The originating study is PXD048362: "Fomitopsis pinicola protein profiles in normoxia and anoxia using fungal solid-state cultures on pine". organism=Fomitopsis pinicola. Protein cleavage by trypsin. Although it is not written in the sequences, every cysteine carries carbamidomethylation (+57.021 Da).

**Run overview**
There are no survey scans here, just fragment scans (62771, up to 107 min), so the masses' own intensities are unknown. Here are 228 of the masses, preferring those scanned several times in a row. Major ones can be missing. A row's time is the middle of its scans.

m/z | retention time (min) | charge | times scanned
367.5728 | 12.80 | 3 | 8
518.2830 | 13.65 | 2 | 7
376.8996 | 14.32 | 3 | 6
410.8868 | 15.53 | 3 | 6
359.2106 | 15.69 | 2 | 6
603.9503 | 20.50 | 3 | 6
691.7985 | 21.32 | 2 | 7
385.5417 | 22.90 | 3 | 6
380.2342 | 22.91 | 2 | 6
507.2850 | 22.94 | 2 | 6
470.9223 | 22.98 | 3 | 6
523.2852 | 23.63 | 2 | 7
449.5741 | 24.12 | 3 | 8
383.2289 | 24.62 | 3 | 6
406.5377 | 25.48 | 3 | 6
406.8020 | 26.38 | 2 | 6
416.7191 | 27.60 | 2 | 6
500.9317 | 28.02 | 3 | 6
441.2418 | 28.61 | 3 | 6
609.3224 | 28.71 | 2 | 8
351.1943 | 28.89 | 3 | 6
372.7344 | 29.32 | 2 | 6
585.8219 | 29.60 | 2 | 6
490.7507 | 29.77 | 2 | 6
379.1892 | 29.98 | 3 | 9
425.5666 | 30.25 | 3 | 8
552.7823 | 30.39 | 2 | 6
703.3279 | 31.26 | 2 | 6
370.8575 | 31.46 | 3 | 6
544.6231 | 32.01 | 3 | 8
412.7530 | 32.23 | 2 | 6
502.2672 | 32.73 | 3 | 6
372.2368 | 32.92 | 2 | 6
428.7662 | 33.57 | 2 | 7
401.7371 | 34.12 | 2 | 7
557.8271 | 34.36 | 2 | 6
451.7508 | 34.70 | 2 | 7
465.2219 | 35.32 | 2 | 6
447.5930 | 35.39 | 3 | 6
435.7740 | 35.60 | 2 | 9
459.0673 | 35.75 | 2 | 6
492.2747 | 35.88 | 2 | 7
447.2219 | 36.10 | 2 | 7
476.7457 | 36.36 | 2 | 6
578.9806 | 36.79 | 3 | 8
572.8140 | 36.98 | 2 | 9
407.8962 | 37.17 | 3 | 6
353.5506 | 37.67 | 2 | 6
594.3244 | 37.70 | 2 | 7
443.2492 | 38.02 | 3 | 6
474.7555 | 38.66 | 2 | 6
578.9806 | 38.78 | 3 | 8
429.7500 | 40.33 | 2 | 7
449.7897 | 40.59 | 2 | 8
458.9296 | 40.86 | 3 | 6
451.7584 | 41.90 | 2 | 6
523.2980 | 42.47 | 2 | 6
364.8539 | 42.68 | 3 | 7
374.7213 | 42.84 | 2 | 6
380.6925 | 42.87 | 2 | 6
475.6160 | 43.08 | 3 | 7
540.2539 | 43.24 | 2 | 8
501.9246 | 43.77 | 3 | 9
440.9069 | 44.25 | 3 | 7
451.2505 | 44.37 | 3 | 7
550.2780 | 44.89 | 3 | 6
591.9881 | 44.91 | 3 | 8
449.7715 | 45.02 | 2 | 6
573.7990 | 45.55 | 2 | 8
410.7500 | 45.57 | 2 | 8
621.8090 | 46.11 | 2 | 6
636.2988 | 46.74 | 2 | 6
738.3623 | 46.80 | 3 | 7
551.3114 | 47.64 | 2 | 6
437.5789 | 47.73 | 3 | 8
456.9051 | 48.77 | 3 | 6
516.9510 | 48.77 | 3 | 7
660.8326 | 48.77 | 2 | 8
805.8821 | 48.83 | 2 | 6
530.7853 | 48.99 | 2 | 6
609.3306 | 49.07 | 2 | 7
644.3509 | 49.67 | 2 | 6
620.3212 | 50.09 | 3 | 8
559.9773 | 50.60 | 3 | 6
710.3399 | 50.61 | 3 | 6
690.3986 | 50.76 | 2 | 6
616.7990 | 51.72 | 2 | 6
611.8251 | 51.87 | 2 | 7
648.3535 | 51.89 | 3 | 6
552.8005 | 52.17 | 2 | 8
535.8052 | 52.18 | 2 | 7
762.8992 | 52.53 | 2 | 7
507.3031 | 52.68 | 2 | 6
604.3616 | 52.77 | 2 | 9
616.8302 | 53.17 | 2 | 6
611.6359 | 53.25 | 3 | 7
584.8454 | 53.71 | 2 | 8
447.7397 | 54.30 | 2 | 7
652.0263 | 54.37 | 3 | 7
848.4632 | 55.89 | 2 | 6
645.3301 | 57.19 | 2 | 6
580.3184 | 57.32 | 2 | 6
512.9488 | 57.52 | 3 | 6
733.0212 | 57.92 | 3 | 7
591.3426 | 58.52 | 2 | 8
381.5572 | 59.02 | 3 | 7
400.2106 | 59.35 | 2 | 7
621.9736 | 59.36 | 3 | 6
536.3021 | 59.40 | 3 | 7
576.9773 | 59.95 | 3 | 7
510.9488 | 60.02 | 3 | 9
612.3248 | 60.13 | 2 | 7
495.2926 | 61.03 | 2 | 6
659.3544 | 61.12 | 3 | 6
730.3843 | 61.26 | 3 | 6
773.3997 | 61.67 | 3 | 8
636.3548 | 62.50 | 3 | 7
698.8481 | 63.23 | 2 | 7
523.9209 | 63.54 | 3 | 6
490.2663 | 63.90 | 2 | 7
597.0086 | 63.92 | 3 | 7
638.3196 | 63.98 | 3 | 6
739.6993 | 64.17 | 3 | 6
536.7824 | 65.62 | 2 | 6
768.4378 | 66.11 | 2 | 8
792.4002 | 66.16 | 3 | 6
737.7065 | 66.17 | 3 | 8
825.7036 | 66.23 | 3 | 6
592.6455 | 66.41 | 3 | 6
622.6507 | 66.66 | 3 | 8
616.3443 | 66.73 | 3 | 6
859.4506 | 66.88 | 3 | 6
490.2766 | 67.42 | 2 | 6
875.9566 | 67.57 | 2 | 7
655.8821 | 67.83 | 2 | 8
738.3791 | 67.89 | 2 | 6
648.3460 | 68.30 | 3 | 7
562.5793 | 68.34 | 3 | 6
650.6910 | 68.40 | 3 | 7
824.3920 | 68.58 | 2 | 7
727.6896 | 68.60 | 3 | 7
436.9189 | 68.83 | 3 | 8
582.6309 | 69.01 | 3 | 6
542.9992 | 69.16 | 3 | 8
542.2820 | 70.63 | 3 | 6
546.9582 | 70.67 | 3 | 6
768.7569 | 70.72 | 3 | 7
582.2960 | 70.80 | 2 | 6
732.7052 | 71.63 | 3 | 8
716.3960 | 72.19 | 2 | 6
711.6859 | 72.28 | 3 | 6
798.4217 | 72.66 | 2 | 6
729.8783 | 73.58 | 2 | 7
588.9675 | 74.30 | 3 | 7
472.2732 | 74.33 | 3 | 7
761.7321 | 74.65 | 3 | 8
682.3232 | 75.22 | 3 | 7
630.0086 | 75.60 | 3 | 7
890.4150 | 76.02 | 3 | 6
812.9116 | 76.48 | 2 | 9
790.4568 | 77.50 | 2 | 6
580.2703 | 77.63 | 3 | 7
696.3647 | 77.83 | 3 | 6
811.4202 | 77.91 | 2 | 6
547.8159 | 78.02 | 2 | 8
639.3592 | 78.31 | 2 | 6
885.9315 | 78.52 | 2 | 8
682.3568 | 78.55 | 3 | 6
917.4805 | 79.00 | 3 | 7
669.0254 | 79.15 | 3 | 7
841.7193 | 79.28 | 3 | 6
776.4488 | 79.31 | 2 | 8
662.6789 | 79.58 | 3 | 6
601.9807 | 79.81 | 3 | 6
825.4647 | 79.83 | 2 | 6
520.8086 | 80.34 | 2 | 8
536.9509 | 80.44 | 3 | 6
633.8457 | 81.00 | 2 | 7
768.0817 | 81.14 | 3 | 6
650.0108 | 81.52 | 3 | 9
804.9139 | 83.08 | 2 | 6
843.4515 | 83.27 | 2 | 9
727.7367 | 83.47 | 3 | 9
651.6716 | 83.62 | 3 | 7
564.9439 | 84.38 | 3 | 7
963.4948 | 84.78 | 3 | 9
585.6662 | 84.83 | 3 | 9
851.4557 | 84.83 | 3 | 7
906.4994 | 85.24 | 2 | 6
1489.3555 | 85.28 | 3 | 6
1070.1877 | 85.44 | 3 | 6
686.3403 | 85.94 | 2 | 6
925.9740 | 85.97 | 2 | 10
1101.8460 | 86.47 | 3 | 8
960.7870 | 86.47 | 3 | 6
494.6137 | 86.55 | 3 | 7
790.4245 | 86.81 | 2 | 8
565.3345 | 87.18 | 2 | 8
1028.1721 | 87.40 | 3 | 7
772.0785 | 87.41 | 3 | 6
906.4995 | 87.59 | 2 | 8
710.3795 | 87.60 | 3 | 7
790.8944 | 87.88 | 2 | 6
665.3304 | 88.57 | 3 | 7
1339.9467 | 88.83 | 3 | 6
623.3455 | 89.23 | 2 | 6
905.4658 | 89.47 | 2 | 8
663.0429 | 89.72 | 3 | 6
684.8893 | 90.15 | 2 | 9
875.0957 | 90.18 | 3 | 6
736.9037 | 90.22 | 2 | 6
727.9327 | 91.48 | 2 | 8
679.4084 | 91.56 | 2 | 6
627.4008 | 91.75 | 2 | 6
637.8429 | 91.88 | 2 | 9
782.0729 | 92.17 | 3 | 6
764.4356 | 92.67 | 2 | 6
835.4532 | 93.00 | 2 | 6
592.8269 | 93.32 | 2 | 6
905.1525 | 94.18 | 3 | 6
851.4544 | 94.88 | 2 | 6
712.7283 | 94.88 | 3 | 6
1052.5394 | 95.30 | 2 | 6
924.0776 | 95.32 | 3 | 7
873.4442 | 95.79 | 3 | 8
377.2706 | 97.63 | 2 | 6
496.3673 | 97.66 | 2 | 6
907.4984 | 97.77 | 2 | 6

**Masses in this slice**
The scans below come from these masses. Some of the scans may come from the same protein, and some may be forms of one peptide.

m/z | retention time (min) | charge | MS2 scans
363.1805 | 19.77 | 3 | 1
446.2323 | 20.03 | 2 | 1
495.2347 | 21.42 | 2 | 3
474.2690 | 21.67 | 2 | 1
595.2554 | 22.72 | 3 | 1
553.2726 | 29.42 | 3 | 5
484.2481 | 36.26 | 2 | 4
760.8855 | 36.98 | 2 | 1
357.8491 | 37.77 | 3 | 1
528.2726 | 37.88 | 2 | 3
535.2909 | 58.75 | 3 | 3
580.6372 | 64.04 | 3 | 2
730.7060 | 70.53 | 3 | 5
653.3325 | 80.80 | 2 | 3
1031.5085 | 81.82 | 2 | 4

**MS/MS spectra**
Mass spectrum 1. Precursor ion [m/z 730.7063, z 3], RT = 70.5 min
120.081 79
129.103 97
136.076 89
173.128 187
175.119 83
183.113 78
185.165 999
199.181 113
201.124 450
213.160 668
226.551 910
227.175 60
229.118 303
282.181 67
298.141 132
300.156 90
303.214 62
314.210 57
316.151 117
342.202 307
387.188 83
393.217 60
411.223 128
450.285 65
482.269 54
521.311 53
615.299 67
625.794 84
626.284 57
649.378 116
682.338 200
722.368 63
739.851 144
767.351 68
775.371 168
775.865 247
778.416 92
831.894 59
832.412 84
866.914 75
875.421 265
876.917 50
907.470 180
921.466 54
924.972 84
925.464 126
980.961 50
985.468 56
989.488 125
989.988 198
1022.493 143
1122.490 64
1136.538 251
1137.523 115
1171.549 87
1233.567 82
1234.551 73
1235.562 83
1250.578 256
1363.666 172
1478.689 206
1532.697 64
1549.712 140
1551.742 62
Fragment annotation: 303.214 -> y2+, 450.285 -> y3+, 521.311 -> y4+, 649.378 -> y5+, 778.416 -> y6+, 907.470 -> y7+, 1022.493 -> y8+, 1136.538 -> y9+, 1250.578 -> y10+, 625.794 -> y10++, 1363.666 -> y11+, 682.338 -> y11++, 1478.689 -> y12+, 739.851 -> y12++, 1549.712 -> y13+, 775.371 -> y13++, 831.894 -> y14++, 875.421 -> y15++, 924.972 -> y16++, 989.488 -> y17++, 213.160 -> b2+, 342.202 -> b3+, 129.103 -> y1-H2O+, 1233.567 -> y10-NH3+, 1532.697 -> y13-NH3+, 866.914 -> y15-NH3++, 980.961 -> y17-NH3++, 185.165 -> a2+, 314.210 -> a3+, 173.128 -> int(SL-CO), 183.113 -> int(SL-H2O), 201.124 -> int(SL), 229.118 -> int(VE), 298.141 -> int(EVS-H2O), 300.156 -> int(LAD), 316.151 -> int(EVS), 387.188 -> int(SLAD), 120.081 -> imm. F, 989.988 -> y17++ 13C
Best candidate: IVEVSLADLNNDEEQAFRK
Certainty: confident, 99%
Other candidates: none close
Protein: Small ribosomal subunit protein eS1 (RPS1, S8DW07, Fomitopsis schrenkii)

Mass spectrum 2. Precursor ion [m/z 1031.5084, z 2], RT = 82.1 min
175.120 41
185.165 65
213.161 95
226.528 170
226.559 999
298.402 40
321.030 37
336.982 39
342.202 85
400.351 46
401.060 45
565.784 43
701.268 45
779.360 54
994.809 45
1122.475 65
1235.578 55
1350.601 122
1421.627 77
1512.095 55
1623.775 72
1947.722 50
Relative to scan 1, this peptide measures about 128.09 Da lighter. Recurring here: that scan's b2+ and b3+. Moved by the same mass: that scan's y2+ to 175.120 (y1+ here), y7+ to 779.360 (y6+ here), y10+ to 1122.475 (y9+ here), y11+ to 1235.578 (y10+ here), y12+ to 1350.601 (y11+ here).
Fragment annotation: 175.120 -> y1+, 779.360 -> y6+, 1122.475 -> y9+, 1235.578 -> y10+, 1350.601 -> y11+, 1421.627 -> y12+, 213.161 -> b2+, 342.202 -> b3+, 185.165 -> a2+
Best candidate: IVEVSLADLNNDEEQAFR
Certainty: fairly confident, 90%
Other candidates: none close
Protein: Small ribosomal subunit protein eS1 (RPS1, S8DW07, Fomitopsis schrenkii)

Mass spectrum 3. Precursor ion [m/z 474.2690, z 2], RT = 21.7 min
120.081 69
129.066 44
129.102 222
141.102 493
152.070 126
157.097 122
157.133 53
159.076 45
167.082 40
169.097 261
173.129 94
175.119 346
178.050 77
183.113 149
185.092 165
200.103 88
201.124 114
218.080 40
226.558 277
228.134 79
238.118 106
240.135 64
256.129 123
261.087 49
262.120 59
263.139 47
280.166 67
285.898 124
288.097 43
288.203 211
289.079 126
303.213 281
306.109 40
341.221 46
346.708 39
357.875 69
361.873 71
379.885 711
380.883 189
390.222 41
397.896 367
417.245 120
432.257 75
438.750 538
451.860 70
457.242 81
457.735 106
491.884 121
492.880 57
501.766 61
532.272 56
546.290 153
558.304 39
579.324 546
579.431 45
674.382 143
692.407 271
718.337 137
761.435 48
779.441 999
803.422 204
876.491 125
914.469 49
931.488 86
Fragment annotation: 175.119 -> y1+, 303.213 -> y2+, 432.257 -> y3+, 579.324 -> y4+, 692.407 -> y5+, 346.708 -> y5++, 779.441 -> y6+, 390.222 -> y6++, 876.491 -> y7+, 438.750 -> y7++, 169.097 -> b2+, 256.129 -> b3+, 761.435 -> y6-H2O+, 238.118 -> b3-H2O+, 141.102 -> a2+, 228.134 -> a3+, 157.097 -> int(PS-CO), 167.082 -> int(PS-H2O), 173.129 -> int(SI-CO), 183.113 -> int(SI-H2O), 185.092 -> int(PS), 201.124 -> int(SI), 120.081 -> imm. F
Best candidate: APSIFEKR
Certainty: confident, 99%
Other candidates: none close
Protein: Small ribosomal subunit protein eS1 (RPS1, S8DW07, Fomitopsis schrenkii)

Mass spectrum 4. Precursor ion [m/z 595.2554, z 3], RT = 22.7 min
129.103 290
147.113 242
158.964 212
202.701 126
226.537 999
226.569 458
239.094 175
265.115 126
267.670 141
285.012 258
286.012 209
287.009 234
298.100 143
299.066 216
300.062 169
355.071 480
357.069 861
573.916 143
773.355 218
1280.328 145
Fragment annotation: 147.113 -> y1+, 298.100 -> b2+, 773.355 -> b6+, 129.103 -> y1-H2O+
Best candidate: HCLTNFHGM[Oxidation]SFSSDK
Certainty: tentative, 60%
Other candidates: none close
Protein: Small ribosomal subunit protein eS1 (RPS1, S8DW07, Fomitopsis schrenkii), if the peptide is right

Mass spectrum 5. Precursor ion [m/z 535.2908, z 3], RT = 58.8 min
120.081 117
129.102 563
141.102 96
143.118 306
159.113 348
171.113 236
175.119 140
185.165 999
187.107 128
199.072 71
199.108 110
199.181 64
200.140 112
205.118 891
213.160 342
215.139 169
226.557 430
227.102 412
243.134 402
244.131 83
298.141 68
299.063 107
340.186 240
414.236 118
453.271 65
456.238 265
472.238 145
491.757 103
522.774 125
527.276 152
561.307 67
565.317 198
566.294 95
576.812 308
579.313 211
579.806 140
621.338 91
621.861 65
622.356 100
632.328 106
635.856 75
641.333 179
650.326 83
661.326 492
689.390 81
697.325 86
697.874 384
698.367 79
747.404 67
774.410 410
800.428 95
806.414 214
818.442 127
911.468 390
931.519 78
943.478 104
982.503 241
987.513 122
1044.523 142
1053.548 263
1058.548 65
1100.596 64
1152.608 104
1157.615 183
Fragment annotation: 205.118 -> y2+, 171.113 -> b2+, 414.236 -> b4+, 561.307 -> b5+, 689.390 -> b6+, 818.442 -> b7+, 1044.523 -> b9+, 522.774 -> b9++, 1157.615 -> b10+, 579.313 -> b10++, 635.856 -> b11++, 187.107 -> y2-H2O+, 141.102 -> b3-H2O++, 199.108 -> b4-NH3++, 800.428 -> b7-H2O+, 143.118 -> a2+, 340.186 -> int(PEI), 453.271 -> int(PEIL), 120.081 -> imm. F
Best candidate: VAKDFKEPEILESV
Certainty: confident, 99%
Other candidates: none close
Protein: Small ribosomal subunit protein eS1 (RPS1, S8DW07, Fomitopsis schrenkii)

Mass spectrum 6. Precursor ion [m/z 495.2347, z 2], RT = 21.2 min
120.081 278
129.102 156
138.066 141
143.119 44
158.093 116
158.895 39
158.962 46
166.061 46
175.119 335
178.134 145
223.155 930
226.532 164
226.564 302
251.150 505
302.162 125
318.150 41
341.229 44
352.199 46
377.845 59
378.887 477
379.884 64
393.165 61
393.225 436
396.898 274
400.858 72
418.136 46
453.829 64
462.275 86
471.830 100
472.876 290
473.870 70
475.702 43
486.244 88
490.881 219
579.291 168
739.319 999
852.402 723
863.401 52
Fragment annotation: 175.119 -> y1+, 393.225 -> y3+, 579.291 -> y5+, 739.319 -> y6+, 852.402 -> y7+, 251.150 -> b2+, 158.093 -> y1-NH3+, 223.155 -> a2+, 418.136 -> int(CADA), 120.081 -> imm. F
Best candidate: HLCADAFR
Certainty: confident, 99%
Other candidates: none close
Protein: Metallo-dependent hydrolase (DAEQUDRAFT_746782, A0A165MRY3, Daedalea quercina)

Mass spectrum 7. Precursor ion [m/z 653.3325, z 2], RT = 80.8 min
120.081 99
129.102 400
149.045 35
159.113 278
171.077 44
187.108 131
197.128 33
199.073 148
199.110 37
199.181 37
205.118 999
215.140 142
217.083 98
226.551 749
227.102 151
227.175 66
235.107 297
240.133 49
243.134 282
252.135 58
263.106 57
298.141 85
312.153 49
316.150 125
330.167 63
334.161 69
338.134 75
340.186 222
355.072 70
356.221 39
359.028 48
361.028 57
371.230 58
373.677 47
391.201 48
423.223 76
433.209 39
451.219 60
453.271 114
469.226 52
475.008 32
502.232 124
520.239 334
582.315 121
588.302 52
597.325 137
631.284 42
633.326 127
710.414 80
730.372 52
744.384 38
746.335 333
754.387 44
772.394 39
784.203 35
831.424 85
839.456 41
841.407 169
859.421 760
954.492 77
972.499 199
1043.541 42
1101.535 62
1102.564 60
Compared with scan 5, this peptide measures about 298.20 Da lighter. The peaks in common include scan 5's y2+. Moved by the same mass, divided by the ion's charge: scan 5's b5+ to 263.106 (b2+ here), b7+ to 520.239 (b4+ here), b9+ to 746.335 (b6+ here), b9++ to 373.677 (b6++ here), b10+ to 859.421 (b7+ here).
Fragment annotation: 205.118 -> y2+, 334.161 -> y3+, 1043.541 -> y9+, 263.106 -> b2+, 391.201 -> b3+, 520.239 -> b4+, 746.335 -> b6+, 373.677 -> b6++, 859.421 -> b7+, 972.499 -> b8+, 1101.535 -> b9+, 187.108 -> y2-H2O+, 316.150 -> y3-H2O+, 502.232 -> b4-H2O+, 841.407 -> b7-H2O+, 954.492 -> b8-H2O+, 235.107 -> a2+, 831.424 -> a7+, 199.073 -> int(ES-H2O), 199.110 -> int(EP-CO), 199.181 -> int(IL-CO), 215.140 -> int(EI-CO), 217.083 -> int(ES), 227.102 -> int(EP), 227.175 -> int(IL), 243.134 -> int(EI), 312.153 -> int(LES-H2O), 330.167 -> int(LES), 340.186 -> int(PEI), 356.221 -> int(EIL), 453.271 -> int(PEIL), 469.226 -> int(EPEI), 582.315 -> int(PEILE), 120.081 -> imm. F
Best candidate: DFKEPEILESV
Certainty: confident, 99%
Other candidates: none close
Protein: Small ribosomal subunit protein eS1 (RPS1, S8DW07, Fomitopsis schrenkii)

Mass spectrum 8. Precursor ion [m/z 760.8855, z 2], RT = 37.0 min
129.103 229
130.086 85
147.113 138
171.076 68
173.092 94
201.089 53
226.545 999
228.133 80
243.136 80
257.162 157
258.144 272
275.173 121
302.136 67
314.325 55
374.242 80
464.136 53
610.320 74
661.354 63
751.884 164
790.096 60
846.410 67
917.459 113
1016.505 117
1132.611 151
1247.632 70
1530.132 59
Fragment annotation: 147.113 -> y1+, 275.173 -> y2+, 374.242 -> y3+, 1132.611 -> y9+, 610.320 -> y10++, 201.089 -> b2+, 302.136 -> b3+, 129.103 -> y1-H2O+, 130.086 -> y1-NH3+, 257.162 -> y2-H2O+, 258.144 -> y2-NH3+, 173.092 -> a2+, 751.884 -> precursor-H2O++
Best candidate: EATSCDLKELVQK
Certainty: confident, 99%
Other candidates: none close
Protein: Small ribosomal subunit protein eS1 (RPS1, S8DW07, Fomitopsis schrenkii)

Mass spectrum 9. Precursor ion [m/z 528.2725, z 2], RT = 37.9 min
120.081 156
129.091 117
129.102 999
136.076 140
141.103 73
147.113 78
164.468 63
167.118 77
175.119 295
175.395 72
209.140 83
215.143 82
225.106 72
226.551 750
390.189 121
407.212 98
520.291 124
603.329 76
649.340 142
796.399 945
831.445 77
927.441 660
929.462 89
Fragment annotation: 175.119 -> y1+, 520.291 -> y4+, 796.399 -> y6+, 927.441 -> y7+, 407.212 -> b3+, 649.340 -> b5+, 390.189 -> b3-NH3+, 120.081 -> imm. F
Best candidate: KMFEIMTR
Certainty: confident, 99%
Other candidates: none close
Protein: Small ribosomal subunit protein eS1 (RPS1, S8DW07, Fomitopsis schrenkii)

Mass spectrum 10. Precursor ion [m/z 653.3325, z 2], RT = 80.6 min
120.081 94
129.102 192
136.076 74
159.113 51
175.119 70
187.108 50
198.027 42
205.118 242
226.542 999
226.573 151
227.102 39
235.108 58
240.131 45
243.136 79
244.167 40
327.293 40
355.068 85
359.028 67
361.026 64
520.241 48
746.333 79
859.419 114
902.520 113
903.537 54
Same precursor as scan 7 and at about the same time. Shared peaks include that scan's b4+, b6+, b7+ and y2+.
Fragment annotation: 205.118 -> y2+, 520.241 -> b4+, 746.333 -> b6+, 859.419 -> b7+, 187.108 -> y2-H2O+, 235.108 -> a2+, 120.081 -> imm. F
Best candidate: DFKEPEILESV
Certainty: fairly confident, 90%
Other candidates: none close
Protein: Small ribosomal subunit protein eS1 (RPS1, S8DW07, Fomitopsis schrenkii)

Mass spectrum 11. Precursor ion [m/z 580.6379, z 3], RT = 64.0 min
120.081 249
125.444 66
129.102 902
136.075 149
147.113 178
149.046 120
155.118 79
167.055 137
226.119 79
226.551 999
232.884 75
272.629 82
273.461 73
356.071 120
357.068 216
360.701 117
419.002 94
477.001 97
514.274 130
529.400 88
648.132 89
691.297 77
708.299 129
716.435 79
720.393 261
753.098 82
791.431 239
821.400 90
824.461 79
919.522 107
Fragment annotation: 147.113 -> y1+, 720.393 -> y6+, 360.701 -> y6++, 791.431 -> y7+, 919.522 -> y8+, 708.299 -> b5+, 129.102 -> y1-H2O+, 226.119 -> b2-H2O+, 120.081 -> imm. F, 136.075 -> imm. Y
Best candidate: KDWYDIKAPSIFEK
Certainty: fairly confident, 90%
Other candidates: none close
Protein: Small ribosomal subunit protein eS1 (RPS1, S8DW07, Fomitopsis schrenkii)

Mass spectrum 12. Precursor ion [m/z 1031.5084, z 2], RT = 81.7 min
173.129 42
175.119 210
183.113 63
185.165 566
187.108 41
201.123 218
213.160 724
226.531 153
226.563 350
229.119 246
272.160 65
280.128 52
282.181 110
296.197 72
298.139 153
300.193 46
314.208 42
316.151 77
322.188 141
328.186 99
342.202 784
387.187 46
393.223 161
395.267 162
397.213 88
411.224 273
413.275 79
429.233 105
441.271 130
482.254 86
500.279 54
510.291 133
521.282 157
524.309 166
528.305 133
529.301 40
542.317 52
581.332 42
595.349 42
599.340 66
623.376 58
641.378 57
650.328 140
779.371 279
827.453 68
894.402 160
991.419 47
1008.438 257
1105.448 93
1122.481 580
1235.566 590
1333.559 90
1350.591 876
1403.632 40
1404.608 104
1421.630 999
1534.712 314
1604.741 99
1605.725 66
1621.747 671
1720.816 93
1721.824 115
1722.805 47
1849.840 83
Same precursor as scan 2 and at about the same time. Recurring here: scan 2's b2+, b3+, y1+, y6+, y9+, y10+, y11+ and y12+.
Fragment annotation: 175.119 -> y1+, 322.188 -> y2+, 393.223 -> y3+, 521.282 -> y4+, 650.328 -> y5+, 779.371 -> y6+, 894.402 -> y7+, 1008.438 -> y8+, 1122.481 -> y9+, 1235.566 -> y10+, 1350.591 -> y11+, 1421.630 -> y12+, 1534.712 -> y13+, 1621.747 -> y14+, 1720.816 -> y15+, 213.160 -> b2+, 342.202 -> b3+, 441.271 -> b4+, 528.305 -> b5+, 827.453 -> b8+, 991.419 -> y8-NH3+, 1105.448 -> y9-NH3+, 1333.559 -> y11-NH3+, 1403.632 -> y12-H2O+, 1404.608 -> y12-NH3+, 510.291 -> b5-H2O+, 623.376 -> b6-H2O+, 1722.805 -> b16-H2O+, 185.165 -> a2+, 314.208 -> a3+, 413.275 -> a4+, 173.129 -> int(SL-CO), 183.113 -> int(SL-H2O), 187.108 -> int(VS), 201.123 -> int(SL), 229.119 -> int(VE), 272.160 -> int(SLA), 282.181 -> int(VSL-H2O), 298.139 -> int(EVS-H2O), 300.193 -> int(VSL), 316.151 -> int(EVS), 328.186 -> int(VEV), 387.187 -> int(SLAD), 429.233 -> int(EVSL), 1721.824 -> y15+ 13C
Best candidate: IVEVSLADLNNDEEQAFR
Certainty: confident, 99%
Other candidates: none close
Protein: Small ribosomal subunit protein eS1 (RPS1, S8DW07, Fomitopsis schrenkii)

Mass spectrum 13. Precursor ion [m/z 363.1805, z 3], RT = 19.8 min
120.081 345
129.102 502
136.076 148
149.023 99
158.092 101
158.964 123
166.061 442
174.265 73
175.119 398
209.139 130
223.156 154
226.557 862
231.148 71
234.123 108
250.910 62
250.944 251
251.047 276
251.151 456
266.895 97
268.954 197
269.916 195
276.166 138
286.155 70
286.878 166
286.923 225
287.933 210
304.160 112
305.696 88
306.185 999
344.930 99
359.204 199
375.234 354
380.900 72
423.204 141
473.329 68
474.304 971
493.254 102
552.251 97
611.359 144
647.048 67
Fragment annotation: 175.119 -> y1+, 276.166 -> y2+, 423.204 -> b3+, 552.251 -> b4+, 158.092 -> y1-NH3+, 359.204 -> y3-CH4SO+, 120.081 -> imm. F
Best candidate: KM[Oxidation]FEIM[Oxidation]TR
Certainty: fairly confident, 90%
Other candidates: none close
Protein: Small ribosomal subunit protein eS1 (RPS1, S8DW07, Fomitopsis schrenkii)

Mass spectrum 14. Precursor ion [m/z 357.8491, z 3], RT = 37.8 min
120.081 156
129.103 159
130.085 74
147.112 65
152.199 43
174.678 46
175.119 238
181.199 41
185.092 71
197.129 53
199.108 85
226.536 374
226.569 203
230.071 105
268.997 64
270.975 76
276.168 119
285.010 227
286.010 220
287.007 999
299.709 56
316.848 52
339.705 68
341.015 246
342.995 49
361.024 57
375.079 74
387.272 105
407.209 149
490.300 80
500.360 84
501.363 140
Fragment annotation: 175.119 -> y1+, 276.168 -> y2+, 407.209 -> y3+, 120.081 -> imm. F
Best candidate: KM[Oxidation]FEIMTR
Certainty: tentative, 60%
Other candidates: KMFEIM[Oxidation]TR (doubtful, 30%)
Protein: Small ribosomal subunit protein eS1 (RPS1, S8DW07, Fomitopsis schrenkii)

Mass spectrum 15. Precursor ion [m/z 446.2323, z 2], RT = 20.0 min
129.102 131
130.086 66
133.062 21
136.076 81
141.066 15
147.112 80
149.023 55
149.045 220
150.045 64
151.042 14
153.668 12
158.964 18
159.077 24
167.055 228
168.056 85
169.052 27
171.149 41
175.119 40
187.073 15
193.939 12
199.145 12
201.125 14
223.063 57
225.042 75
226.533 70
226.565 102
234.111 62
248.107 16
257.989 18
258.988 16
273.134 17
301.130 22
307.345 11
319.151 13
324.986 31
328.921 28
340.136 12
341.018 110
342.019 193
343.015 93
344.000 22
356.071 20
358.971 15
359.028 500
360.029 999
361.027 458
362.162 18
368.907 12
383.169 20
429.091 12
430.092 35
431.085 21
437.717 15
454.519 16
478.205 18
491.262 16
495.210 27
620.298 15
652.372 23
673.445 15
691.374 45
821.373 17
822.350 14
Fragment annotation: no assignments
Best candidate: no peptide assigned

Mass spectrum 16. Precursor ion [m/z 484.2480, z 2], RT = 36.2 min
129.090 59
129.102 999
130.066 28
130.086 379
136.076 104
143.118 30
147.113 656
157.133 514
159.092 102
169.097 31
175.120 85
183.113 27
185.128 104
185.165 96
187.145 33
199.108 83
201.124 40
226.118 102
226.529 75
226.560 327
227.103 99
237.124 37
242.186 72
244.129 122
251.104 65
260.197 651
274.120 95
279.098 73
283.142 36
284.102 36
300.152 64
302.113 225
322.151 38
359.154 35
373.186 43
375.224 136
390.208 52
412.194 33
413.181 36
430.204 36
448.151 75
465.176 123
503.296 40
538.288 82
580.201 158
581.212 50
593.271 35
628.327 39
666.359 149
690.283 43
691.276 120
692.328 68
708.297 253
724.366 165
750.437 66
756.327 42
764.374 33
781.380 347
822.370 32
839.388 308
Fragment annotation: 147.113 -> y1+, 260.197 -> y2+, 375.224 -> y3+, 538.288 -> y4+, 724.366 -> y5+, 839.388 -> y6+, 244.129 -> b2+, 430.204 -> b3+, 593.271 -> b4+, 708.297 -> b5+, 129.102 -> y1-H2O+, 130.086 -> y1-NH3+, 242.186 -> y2-H2O+, 822.370 -> y6-NH3+, 226.118 -> b2-H2O+, 227.103 -> b2-NH3+, 412.194 -> b3-H2O+, 413.181 -> b3-NH3+, 690.283 -> b5-H2O+, 691.276 -> b5-NH3+, 251.104 -> int(YD-CO), 274.120 -> int(DW-CO), 279.098 -> int(YD), 302.113 -> int(DW), 465.176 -> int(DWY), 580.201 -> int(DWYD), 136.076 -> imm. Y, 159.092 -> imm. W
Best candidate: KDWYDIK
Certainty: confident, 99%
Other candidates: none close
Protein: Small ribosomal subunit protein eS1 (RPS1, S8DW07, Fomitopsis schrenkii)
Likely interfering peptide: AIDYLNTR (2+), giving 175.120 -> y1+, 185.128 -> b2+, 300.152 -> b3+, 390.208 -> y3+, 503.296 -> y4+, 666.359 -> y5+, 781.380 -> y6+

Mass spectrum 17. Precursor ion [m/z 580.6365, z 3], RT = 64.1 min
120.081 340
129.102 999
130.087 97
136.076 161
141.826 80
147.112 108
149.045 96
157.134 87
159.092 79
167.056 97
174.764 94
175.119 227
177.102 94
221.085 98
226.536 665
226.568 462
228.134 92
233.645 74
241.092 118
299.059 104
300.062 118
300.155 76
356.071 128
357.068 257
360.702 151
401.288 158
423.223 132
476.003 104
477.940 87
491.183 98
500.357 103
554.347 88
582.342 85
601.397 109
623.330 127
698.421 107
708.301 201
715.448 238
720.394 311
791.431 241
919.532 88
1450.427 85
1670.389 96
The same precursor as scan 11 and at about the same time. Shared peaks include scan 11's b5+, y1+, y6+, y6++, y7+ and y8+.
Fragment annotation: 147.112 -> y1+, 423.223 -> y3+, 623.330 -> y5+, 720.394 -> y6+, 360.702 -> y6++, 791.431 -> y7+, 919.532 -> y8+, 708.301 -> b5+, 129.102 -> y1-H2O+, 130.087 -> y1-NH3+, 120.081 -> imm. F, 136.076 -> imm. Y, 159.092 -> imm. W
Best candidate: KDWYDIKAPSIFEK
Certainty: confident, 99%
Other candidates: none close
Protein: Small ribosomal subunit protein eS1 (RPS1, S8DW07, Fomitopsis schrenkii)

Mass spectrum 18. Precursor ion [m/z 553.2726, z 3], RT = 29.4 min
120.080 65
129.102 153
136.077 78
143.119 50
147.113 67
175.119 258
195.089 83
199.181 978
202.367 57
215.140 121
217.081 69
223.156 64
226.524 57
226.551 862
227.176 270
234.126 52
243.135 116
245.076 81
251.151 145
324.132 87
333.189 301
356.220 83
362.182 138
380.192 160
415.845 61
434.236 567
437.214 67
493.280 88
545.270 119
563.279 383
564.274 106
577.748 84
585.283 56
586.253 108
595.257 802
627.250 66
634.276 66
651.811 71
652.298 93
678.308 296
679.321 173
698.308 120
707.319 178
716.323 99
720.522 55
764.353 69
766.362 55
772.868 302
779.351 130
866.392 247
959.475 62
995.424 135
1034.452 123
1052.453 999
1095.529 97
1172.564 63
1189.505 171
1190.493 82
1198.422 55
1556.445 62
Fragment annotation: 175.119 -> y1+, 333.189 -> y3+, 434.236 -> y4+, 563.279 -> y5+, 678.308 -> y6+, 779.351 -> y7+, 866.392 -> y8+, 995.424 -> y9+, 1052.453 -> y10+, 1189.505 -> y11+, 595.257 -> y11++, 651.811 -> y12++, 716.323 -> y13++, 772.868 -> y14++, 227.176 -> b2+, 356.220 -> b3+, 1095.529 -> b10+, 545.270 -> y5-H2O+, 1034.452 -> y10-H2O+, 586.253 -> y11-H2O++, 707.319 -> y13-H2O++, 764.353 -> y14-NH3++, 199.181 -> a2+, 195.089 -> int(HG), 215.140 -> int(LE-CO), 217.081 -> int(ES), 223.156 -> int(LH-CO), 243.135 -> int(LE), 245.076 -> int(DE), 251.151 -> int(LH), 324.132 -> int(HGE), 362.182 -> int(ELH-H2O), 380.192 -> int(ELH), 437.214 -> int(ELHG), 493.280 -> int(LELH)
Best candidate: LLELHGESTDETGTR
Certainty: confident, 99%
Other candidates: none close
Protein: Small ribosomal subunit protein eS1 (RPS1, S8DW07, Fomitopsis schrenkii)

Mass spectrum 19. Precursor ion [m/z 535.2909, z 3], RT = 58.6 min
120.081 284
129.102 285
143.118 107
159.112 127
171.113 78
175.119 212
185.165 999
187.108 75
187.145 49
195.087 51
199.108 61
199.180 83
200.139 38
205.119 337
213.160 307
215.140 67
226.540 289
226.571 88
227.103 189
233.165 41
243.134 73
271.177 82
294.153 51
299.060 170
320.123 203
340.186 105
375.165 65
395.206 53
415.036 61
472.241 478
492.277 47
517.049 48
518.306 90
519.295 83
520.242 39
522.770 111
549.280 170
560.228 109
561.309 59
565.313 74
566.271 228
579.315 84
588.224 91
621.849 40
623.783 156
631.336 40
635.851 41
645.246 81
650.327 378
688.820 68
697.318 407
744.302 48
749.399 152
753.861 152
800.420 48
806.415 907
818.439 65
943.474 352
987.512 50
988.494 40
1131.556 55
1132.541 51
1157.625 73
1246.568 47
Same precursor as scan 5 and at about the same time. Shared peaks include scan 5's b2+, b5+, b7+, b9++, b10+, b10++, b11++ and y2+.
Fragment annotation: 205.119 -> y2+, 171.113 -> b2+, 561.309 -> b5+, 818.439 -> b7+, 522.770 -> b9++, 1157.625 -> b10+, 579.315 -> b10++, 635.851 -> b11++, 187.108 -> y2-H2O+, 199.108 -> b4-NH3++, 800.420 -> b7-H2O+, 143.118 -> a2+, 120.081 -> imm. F
Best candidate: VAKDFKEPEILESV
Certainty: fairly confident, 90%
Other candidates: none close
Protein: Small ribosomal subunit protein eS1 (RPS1, S8DW07, Fomitopsis schrenkii)
Likely interfering peptide: VLFDGMHGVTGPYGR (3+), giving 175.119 -> y1+, 213.160 -> b2+, 395.206 -> y3+, 549.280 -> y5+, 650.327 -> y6+, 749.399 -> y7+, 806.415 -> y8+, 943.474 -> y9+, 1246.568 -> y12+

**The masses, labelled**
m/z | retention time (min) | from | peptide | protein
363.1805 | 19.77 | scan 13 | KM[Oxidation]FEIM[Oxidation]TR | RPS1
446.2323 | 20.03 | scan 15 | not assigned | -
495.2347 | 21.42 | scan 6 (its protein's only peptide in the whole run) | HLCADAFR | Metallo-dependent hydrolase (A0A165MRY3) (rests on one peptide)
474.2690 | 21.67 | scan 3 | APSIFEKR | RPS1
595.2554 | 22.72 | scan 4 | HCLTNFHGM[Oxidation]SFSSDK (uncertain) | RPS1, if the peptide is right
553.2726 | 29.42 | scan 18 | LLELHGESTDETGTR | RPS1
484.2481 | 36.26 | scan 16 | KDWYDIK | RPS1
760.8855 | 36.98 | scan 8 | EATSCDLKELVQK | RPS1
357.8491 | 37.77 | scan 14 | KM[Oxidation]FEIMTR (site uncertain) | RPS1
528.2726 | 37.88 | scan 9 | KMFEIMTR | RPS1
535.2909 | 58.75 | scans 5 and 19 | VAKDFKEPEILESV | RPS1
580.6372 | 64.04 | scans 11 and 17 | KDWYDIKAPSIFEK | RPS1
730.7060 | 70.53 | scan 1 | IVEVSLADLNNDEEQAFRK | RPS1
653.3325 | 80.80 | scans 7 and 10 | DFKEPEILESV | RPS1
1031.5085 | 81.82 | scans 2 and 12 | IVEVSLADLNNDEEQAFR | RPS1

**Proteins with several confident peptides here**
- Scans 1, 2, 3, 5, 7, 8, 9, 10, 11, 12, 13, 14, 16, 17, 18 and 19: 10 peptides of Small ribosomal subunit protein eS1 (RPS1, S8DW07, Fomitopsis schrenkii). These scans cover residues 37-51, 75-93, 177-197 and 238-266 of its 266 residues. Scan 4 may belong here too.